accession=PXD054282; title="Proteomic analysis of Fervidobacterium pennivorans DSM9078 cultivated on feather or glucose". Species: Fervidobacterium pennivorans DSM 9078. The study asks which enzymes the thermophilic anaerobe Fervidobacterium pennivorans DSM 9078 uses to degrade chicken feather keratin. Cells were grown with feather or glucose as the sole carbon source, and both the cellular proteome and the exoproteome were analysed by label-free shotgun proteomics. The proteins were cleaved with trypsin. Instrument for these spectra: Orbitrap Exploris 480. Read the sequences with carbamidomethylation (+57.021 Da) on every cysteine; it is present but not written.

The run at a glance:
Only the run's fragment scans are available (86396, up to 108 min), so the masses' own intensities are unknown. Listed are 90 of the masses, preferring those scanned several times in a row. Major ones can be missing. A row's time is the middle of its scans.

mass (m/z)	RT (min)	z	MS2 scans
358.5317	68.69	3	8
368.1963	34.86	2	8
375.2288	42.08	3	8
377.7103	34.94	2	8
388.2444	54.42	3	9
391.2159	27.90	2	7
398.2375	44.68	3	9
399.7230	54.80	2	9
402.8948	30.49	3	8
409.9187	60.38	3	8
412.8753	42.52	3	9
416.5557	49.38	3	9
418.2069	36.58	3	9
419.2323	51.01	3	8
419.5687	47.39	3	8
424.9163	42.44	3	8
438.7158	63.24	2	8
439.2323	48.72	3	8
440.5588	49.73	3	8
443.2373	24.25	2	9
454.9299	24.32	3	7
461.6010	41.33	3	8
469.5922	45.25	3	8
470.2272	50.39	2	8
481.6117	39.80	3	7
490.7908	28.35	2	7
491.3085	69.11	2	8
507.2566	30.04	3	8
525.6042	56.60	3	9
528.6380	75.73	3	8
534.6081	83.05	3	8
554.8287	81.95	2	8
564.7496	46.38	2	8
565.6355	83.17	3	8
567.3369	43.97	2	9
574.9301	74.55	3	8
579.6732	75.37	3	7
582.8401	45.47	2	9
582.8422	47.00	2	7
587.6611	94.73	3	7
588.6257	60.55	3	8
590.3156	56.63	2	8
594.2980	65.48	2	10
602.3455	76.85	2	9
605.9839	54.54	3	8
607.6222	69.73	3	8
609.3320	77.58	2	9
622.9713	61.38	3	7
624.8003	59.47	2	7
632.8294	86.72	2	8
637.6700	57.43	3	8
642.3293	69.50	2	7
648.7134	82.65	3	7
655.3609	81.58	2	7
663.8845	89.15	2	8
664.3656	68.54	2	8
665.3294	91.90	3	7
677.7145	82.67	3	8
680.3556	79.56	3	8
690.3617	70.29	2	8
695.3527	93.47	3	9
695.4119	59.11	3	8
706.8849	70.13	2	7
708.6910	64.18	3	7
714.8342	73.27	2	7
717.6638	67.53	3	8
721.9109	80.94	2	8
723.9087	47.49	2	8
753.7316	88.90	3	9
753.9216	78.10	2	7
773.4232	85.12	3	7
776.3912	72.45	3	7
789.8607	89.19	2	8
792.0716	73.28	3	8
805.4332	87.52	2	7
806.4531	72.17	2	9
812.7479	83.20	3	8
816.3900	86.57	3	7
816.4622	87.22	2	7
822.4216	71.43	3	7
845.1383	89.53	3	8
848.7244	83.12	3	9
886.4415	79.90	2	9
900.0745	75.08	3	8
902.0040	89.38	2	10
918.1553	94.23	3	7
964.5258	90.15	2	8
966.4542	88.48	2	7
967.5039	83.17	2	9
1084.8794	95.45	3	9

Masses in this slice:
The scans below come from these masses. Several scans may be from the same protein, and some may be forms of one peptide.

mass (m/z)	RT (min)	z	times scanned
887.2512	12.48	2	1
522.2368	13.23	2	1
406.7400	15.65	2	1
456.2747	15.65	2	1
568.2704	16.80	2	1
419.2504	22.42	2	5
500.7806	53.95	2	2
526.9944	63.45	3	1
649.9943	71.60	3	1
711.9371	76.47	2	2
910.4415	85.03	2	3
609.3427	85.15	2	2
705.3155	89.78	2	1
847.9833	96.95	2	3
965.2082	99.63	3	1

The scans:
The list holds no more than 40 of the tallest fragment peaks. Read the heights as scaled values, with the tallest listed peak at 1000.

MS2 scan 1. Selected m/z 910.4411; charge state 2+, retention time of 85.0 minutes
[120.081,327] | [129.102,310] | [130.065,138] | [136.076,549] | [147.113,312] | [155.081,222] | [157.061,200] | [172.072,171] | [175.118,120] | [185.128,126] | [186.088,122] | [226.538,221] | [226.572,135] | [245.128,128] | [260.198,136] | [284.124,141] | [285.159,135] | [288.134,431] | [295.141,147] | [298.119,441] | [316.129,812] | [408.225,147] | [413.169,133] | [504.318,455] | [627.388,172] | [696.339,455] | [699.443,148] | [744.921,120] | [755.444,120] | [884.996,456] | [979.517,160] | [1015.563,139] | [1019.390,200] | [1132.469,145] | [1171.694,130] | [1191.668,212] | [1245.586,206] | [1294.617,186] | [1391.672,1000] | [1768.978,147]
First choice: EWIPGEEFEQSDLIK [0.90]
Peak annotations: 1391.672: y12, 316.129: b2, 696.339: y12^2, 298.119: b2-18, 288.134: a2, 120.081: imm. F, 147.113: y1, 129.102: y1-18, 155.081: internal PG, 1294.617: y11, 979.517: y8, 284.124: internal PGE, 260.198: y2, 413.169: internal PGEE

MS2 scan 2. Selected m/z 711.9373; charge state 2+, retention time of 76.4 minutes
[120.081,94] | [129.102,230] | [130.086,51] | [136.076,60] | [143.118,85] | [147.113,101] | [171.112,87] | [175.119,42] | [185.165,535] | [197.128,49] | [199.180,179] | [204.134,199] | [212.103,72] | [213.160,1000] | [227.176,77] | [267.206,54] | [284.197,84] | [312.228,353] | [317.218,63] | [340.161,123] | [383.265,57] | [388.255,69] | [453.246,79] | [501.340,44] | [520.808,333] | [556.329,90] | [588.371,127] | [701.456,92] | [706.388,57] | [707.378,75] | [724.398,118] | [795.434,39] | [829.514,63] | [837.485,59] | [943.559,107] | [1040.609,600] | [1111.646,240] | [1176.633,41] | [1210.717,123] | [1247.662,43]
First choice: VLVAPNQLSLAIGK [0.99]
Peak annotations: 213.160: b2, 1040.609: y10, 185.165: a2, 312.228: b3, 520.808: y10^2, 1111.646: y11, 129.102: y1-18, 204.134: y2, 588.371: y6, 1210.717: y12, 340.161: internal PNQ, 943.559: y9, 147.113: y1, 701.456: y7, 556.329: y11^2, 171.112: internal VA, 143.118: internal VA-28, 284.197: internal LVA, 453.246: internal PNQL, 212.103: internal PN, 388.255: y4, 317.218: y3, 829.514: y8, 383.265: b4, 130.086: y1-17, 501.340: y5

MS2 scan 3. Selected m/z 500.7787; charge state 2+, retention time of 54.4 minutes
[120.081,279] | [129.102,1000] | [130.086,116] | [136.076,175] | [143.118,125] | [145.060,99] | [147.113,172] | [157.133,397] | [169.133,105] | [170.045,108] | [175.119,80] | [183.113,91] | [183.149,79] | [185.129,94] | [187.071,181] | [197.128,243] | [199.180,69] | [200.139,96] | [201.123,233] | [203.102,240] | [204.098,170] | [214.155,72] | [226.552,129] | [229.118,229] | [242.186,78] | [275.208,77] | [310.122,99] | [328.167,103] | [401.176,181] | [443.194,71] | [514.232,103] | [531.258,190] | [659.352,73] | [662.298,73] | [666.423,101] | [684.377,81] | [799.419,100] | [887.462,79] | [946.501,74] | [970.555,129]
First choice: IDIKPVMNA [0.99]
Peak annotations: 201.123: a2, 229.118: b2, 531.258: y5, 187.071: y2-17, 204.098: y2, 514.232: y5-17, 328.167: internal PVM, 666.423: b6, 887.462: y8, 659.352: y6

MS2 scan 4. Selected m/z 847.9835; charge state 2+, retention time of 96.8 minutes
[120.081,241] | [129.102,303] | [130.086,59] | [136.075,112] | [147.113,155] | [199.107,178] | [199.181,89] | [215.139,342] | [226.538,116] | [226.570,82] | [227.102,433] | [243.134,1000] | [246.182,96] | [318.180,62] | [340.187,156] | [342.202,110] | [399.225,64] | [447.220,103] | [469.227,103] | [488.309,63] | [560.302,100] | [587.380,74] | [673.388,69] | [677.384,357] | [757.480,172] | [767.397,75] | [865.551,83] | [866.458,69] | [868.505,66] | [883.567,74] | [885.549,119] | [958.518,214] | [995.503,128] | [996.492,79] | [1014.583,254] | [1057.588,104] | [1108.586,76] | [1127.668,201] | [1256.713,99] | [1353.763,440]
First choice: LEVPEIEQGIVEIVK [0.99]
Peak annotations: 243.134: b2, 1353.763: y12, 227.102: internal PE, 677.384: y12^2, 215.139: a2, 129.102: y1-18, 1014.583: y9, 1127.668: y10, 199.107: internal PE-28, 757.480: y7, 340.187: internal PEI, 147.113: y1, 995.503: b9, 885.549: y8, 342.202: b3, 469.227: internal PEIE, 1256.713: y11, 246.182: y2, 1108.586: b10, 587.380: y5, 399.225: internal GIVE, 488.309: y4, 130.086: y1-17

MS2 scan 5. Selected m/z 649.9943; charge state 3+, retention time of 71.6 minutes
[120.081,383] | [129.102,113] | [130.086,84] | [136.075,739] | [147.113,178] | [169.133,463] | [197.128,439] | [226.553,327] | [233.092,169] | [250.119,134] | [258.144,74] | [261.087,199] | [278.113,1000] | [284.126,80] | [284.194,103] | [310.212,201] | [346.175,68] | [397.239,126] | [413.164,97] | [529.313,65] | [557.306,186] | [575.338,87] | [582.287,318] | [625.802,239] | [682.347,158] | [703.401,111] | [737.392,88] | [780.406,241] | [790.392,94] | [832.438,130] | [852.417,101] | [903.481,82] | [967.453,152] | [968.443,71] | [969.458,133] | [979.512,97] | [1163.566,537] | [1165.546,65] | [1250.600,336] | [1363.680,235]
First choice: KEWIPGEEFEQSDLIK [0.90]
Peak annotations: 120.081: imm. F, 557.306: b4, 147.113: y1, 969.458: b8, 832.438: y7, 129.102: y1-18, 703.401: y6, 979.512: y8, 575.338: y5, 130.086: y1-17, 258.144: b2, 529.313: a4

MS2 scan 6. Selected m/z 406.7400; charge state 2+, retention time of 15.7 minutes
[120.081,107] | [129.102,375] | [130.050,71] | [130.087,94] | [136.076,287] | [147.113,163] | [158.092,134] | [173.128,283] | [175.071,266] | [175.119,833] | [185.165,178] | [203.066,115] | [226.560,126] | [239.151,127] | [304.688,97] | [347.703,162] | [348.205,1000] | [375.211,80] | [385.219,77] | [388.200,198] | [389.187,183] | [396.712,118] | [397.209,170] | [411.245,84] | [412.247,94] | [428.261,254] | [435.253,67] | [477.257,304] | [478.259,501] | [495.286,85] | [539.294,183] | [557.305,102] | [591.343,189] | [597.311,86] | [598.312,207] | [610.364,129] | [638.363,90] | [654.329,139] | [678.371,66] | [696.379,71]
First choice: VREPGVR [0.95]
Peak annotations: 348.205: y6-18^2, 175.119: y1, 428.261: y4, 539.294: b5, 158.092: y1-17, 610.364: a6, 239.151: b2-17, 557.305: y5, 638.363: b6, 385.219: b3, 696.379: y6-17

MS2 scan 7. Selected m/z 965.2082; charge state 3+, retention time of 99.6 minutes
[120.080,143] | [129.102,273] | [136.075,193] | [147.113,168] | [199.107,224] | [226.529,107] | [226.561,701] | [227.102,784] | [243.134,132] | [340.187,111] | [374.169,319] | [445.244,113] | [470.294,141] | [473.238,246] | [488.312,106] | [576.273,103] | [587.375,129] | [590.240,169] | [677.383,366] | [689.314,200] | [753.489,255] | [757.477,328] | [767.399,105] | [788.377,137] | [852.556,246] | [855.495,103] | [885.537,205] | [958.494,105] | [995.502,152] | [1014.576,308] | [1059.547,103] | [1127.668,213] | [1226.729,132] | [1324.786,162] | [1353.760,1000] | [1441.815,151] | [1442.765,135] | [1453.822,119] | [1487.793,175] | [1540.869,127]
Relative to scan 4, this peptide measures about 1198.65 Da heavier. The peaks in common include that scan's y4, y5, y7, y8, y9, y10, y12 and y12^2. Shifted by that mass: that scan's b2 to 1441.815 (b13 here), b3 to 1540.869 (b14 here).
First choice: TDPEFVVGLLKLEVPEIEQGIVEIVK [0.99]
Peak annotations: 1353.760: y12, 227.102: internal PE, 677.383: y12^2, 757.477: y7, 374.169: internal PEF, 1014.576: y9, 129.102: y1-18, 473.238: internal PEFV, 199.107: internal PE-28, 1127.668: y10, 885.537: y8, 689.314: b6, 590.240: b5, 147.113: y1, 1441.815: b13, 120.080: imm. F, 470.294: y4-18, 788.377: b7, 243.134: internal LE, 587.375: y5, 1540.869: b14, 340.187: internal PEI, 488.312: y4, 958.494: b9

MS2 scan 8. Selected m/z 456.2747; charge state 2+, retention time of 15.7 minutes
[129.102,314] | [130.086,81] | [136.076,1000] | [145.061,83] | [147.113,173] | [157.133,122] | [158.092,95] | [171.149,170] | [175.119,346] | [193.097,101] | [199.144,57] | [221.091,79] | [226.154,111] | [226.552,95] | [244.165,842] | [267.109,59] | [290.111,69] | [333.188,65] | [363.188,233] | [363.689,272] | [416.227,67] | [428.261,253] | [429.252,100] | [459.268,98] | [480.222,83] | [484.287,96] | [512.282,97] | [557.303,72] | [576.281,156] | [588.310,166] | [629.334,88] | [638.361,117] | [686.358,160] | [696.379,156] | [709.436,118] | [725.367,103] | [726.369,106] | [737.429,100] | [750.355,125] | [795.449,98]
Compared with scan 6, this peptide measures about 99.07 Da heavier. The peaks in common include that scan's y1, y4 and y5. Shifted by that mass: that scan's b3 to 484.287 (b4 here), b5 to 638.361 (b6 here), b6 to 737.429 (b7 here).
First choice: VVREPGVR [0.99]
Peak annotations: 175.119: y1, 428.261: y4, 171.149: a2, 696.379: y6-17, 709.436: a7, 638.361: b6, 737.429: b7, 795.449: y7-17, 484.287: b4, 158.092: y1-17, 557.303: y5, 199.144: b2

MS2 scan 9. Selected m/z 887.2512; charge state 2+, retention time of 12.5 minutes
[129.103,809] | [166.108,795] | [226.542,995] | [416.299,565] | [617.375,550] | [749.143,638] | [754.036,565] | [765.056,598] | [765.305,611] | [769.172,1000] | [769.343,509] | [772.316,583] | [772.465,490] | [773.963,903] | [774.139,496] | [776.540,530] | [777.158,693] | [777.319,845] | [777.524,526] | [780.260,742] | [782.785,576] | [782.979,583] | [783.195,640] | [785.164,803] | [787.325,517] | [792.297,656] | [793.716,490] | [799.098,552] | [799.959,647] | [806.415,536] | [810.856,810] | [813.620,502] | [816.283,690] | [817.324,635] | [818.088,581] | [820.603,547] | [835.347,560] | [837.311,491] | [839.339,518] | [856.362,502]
First choice: no peptide assigned

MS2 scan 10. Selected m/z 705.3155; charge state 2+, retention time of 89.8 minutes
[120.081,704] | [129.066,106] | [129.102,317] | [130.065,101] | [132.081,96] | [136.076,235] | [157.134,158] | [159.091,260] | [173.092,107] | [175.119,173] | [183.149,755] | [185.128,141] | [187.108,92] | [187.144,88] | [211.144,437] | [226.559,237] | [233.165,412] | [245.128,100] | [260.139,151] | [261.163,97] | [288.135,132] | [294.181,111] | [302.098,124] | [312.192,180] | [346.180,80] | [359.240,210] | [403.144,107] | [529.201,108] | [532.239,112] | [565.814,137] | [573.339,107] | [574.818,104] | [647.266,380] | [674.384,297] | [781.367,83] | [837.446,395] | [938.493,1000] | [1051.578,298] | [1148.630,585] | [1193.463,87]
First choice: unknown
Part of the spectrum fits: FLPLTYTVDALR, charge 2, m/z 704.90; its peaks: 175.119: y1, 359.240: y3, 573.339: y5, 674.384: y6, 837.446: y7, 938.493: y8, 1051.578: y9, 1148.630: y10

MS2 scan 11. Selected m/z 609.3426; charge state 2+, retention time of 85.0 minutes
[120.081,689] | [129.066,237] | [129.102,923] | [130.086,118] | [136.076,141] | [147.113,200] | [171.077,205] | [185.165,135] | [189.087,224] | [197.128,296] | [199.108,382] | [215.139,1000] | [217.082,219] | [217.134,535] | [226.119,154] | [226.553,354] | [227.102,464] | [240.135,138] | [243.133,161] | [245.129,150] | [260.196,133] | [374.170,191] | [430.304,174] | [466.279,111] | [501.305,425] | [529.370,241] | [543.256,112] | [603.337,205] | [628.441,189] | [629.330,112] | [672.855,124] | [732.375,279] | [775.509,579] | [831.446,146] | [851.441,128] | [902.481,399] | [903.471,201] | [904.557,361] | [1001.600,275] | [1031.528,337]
First choice: TDPEFVVGLLK [0.99]
Peak annotations: 129.102: y1-18, 120.081: imm. F, 775.509: y7, 501.305: y9^2, 904.557: y8, 1001.600: y9, 529.370: y5, 189.087: a2, 217.082: b2, 147.113: y1, 374.170: internal PEF, 628.441: y6, 430.304: y4, 260.196: y2, 130.086: y1-17, 629.330: internal PEFVVG

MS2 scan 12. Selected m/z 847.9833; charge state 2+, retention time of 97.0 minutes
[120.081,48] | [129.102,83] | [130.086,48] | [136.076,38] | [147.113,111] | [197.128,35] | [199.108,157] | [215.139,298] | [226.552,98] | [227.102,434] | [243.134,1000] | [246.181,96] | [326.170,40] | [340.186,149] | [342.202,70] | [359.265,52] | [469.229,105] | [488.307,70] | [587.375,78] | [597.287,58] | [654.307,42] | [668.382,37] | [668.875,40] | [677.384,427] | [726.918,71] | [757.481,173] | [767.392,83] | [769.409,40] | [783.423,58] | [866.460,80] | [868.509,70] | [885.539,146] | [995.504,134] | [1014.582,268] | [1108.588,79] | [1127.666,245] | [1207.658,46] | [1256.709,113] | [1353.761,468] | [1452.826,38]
Same precursor as scan 4 and at about the same time. Recurring here: that scan's y5, y7, y8, y9, y10, y11, y12 and y12^2.
First choice: LEVPEIEQGIVEIVK [0.99]
Peak annotations: 243.134: b2, 1353.761: y12, 227.102: internal PE, 677.384: y12^2, 215.139: a2, 1014.582: y9, 1127.666: y10, 757.481: y7, 199.108: internal PE-28, 340.186: internal PEI, 885.539: y8, 995.504: b9, 1256.709: y11, 147.113: y1, 469.229: internal PEIE, 246.181: y2, 129.102: y1-18, 1108.588: b10, 587.375: y5, 726.918: y13^2, 488.307: y4, 342.202: b3, 868.509: y8-17, 597.287: internal PEIEQ, 359.265: y3, 130.086: y1-17, 1207.658: b11, 654.307: internal PEIEQG, 326.170: internal EVP, 668.875: y12-17^2, 1452.826: y13, 668.382: y12-18^2, 197.128: internal VP

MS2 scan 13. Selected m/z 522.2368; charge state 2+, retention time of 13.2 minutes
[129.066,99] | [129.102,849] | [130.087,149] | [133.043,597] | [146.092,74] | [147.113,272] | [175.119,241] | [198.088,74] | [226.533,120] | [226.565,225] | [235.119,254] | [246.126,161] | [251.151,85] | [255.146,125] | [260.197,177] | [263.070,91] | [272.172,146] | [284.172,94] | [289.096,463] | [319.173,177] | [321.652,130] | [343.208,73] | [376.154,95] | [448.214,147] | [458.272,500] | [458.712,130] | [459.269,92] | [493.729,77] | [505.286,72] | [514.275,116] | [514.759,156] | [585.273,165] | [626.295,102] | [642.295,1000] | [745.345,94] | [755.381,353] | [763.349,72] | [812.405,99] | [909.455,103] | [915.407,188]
First choice: GACIGHEGSR [0.99]
Peak annotations: 642.295: y6, 133.043: imm. C(cam), 289.096: b3, 755.381: y7, 175.119: y1, 915.407: y8, 319.173: y3, 585.273: y5, 448.214: y4, 321.652: y6^2, 129.066: b2, 493.729: y9^2

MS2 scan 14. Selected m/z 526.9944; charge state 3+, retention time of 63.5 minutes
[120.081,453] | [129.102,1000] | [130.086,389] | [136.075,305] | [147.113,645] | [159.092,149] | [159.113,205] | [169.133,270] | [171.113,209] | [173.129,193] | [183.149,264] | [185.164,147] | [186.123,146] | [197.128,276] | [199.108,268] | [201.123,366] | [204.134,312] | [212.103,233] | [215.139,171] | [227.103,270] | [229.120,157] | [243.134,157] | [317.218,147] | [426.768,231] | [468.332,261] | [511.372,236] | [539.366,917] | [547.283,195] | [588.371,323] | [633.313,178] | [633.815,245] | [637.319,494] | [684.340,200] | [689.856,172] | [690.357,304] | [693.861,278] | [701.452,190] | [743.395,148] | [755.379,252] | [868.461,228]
Against scan 2, the neutral mass is about 156.10 Da heavier. The peaks in common include that scan's y1, y2, y3, y6 and y7. Shifted by that mass: that scan's b3 to 468.332 (b4 here), b4 to 539.366 (b5 here).
First choice: RVLVAPNQLSLAIGK [0.99]
Peak annotations: 129.102: y1-18, 539.366: b5, 147.113: y1, 120.081: b2-17^2, 130.086: y1-17, 588.371: y6, 204.134: y2, 468.332: b4, 511.372: a5, 159.113: y3^2, 701.452: y7, 317.218: y3, 186.123: y2-18

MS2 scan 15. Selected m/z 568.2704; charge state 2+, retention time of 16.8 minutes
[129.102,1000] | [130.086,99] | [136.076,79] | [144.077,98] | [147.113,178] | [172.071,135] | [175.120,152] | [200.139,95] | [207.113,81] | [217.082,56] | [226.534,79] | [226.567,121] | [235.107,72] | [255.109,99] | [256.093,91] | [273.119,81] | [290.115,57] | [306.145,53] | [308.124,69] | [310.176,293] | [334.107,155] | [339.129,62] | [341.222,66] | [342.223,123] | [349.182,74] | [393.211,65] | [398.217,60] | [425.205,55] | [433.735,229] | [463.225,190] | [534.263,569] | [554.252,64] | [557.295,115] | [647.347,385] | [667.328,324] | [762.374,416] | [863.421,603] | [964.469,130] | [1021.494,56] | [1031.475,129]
First choice: no peptide assigned

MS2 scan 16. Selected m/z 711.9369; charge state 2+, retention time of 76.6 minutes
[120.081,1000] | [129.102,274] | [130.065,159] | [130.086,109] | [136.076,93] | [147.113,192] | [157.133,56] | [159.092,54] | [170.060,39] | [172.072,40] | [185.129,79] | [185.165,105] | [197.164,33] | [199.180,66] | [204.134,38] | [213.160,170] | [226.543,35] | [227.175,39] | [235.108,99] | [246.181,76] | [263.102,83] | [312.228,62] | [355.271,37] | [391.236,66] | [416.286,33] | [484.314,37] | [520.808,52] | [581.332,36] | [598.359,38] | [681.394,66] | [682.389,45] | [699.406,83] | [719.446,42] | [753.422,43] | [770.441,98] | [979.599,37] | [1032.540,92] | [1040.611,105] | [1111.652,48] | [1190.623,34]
Same precursor as scan 2 and at about the same time. Shared peaks include that scan's b2, b3, y1, y2, y10, y10^2 and y11.
First choice: VLVAPNQLSLAIGK [0.90]
Peak annotations: 129.102: y1-18, 147.113: y1, 213.160: b2, 130.086: y1-17, 1040.611: y10, 185.165: a2, 312.228: b3, 520.808: y10^2, 1111.652: y11, 204.134: y2, 484.314: y5-17

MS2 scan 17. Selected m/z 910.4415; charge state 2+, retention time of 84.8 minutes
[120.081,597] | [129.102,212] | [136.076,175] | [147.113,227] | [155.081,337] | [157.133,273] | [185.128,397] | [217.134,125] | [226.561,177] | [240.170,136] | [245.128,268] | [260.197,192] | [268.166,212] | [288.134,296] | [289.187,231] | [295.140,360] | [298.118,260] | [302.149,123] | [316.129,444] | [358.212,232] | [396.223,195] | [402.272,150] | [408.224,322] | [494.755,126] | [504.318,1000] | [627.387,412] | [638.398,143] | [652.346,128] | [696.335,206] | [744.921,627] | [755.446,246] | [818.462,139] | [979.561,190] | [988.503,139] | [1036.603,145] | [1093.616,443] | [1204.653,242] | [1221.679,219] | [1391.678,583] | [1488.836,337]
The same precursor as scan 1 and at about the same time. The peaks in common include that scan's b2, y1, y2, y12 and y12^2.
First choice: EWIPGEEFEQSDLIK [0.90]
Peak annotations: 120.081: imm. F, 1391.678: y12, 316.129: b2, 288.134: a2, 298.118: b2-18, 147.113: y1, 129.102: y1-18, 268.166: internal IPG, 696.335: y12^2, 260.197: y2

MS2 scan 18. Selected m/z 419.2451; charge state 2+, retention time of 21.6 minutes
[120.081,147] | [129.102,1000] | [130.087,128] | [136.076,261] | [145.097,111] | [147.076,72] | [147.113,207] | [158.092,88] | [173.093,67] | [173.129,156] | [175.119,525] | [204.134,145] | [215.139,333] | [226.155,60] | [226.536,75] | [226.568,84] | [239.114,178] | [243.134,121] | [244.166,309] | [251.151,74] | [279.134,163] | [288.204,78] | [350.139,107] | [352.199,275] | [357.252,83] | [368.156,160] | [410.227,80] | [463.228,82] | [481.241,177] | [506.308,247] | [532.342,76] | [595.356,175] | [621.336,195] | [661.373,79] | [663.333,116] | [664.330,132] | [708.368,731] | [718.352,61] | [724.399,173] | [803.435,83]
First choice: LETHLPK [0.99]
Peak annotations: 129.102: y1-18, 215.139: a2, 244.166: y2, 352.199: internal THL, 147.113: y1, 481.241: b4, 595.356: y5, 724.399: y6, 368.156: internal ETH, 130.087: y1-17, 243.134: b2, 357.252: y3, 463.228: b4-18, 226.155: y2-18

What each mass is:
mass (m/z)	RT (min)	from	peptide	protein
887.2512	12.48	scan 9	unknown	-
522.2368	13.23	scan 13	GACIGHEGSR	nusA
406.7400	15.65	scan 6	VREPGVR	nusA
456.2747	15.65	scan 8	VVREPGVR	nusA
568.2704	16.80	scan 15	unknown	-
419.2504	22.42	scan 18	LETHLPK	nusA
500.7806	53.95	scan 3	IDIKPVMNA	nusA
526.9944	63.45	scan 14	RVLVAPNQLSLAIGK	nusA
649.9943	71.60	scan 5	KEWIPGEEFEQSDLIK	nusA
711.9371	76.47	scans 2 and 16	VLVAPNQLSLAIGK	nusA
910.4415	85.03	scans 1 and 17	EWIPGEEFEQSDLIK	nusA
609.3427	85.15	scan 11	TDPEFVVGLLK	nusA
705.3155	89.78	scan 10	unknown	-
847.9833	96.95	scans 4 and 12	LEVPEIEQGIVEIVK	nusA
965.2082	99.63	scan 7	TDPEFVVGLLKLEVPEIEQGIVEIVK	nusA

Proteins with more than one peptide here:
- Scans 1, 2, 3, 4, 5, 6, 7, 8, 11, 12, 13, 14, 16, 17 and 18: 12 peptides of Transcription termination/antitermination protein NusA (nusA, H9UC04). These scans cover residues 157-179, 199-232, 248-257, 306-320 and 336-344 of its 344 residues.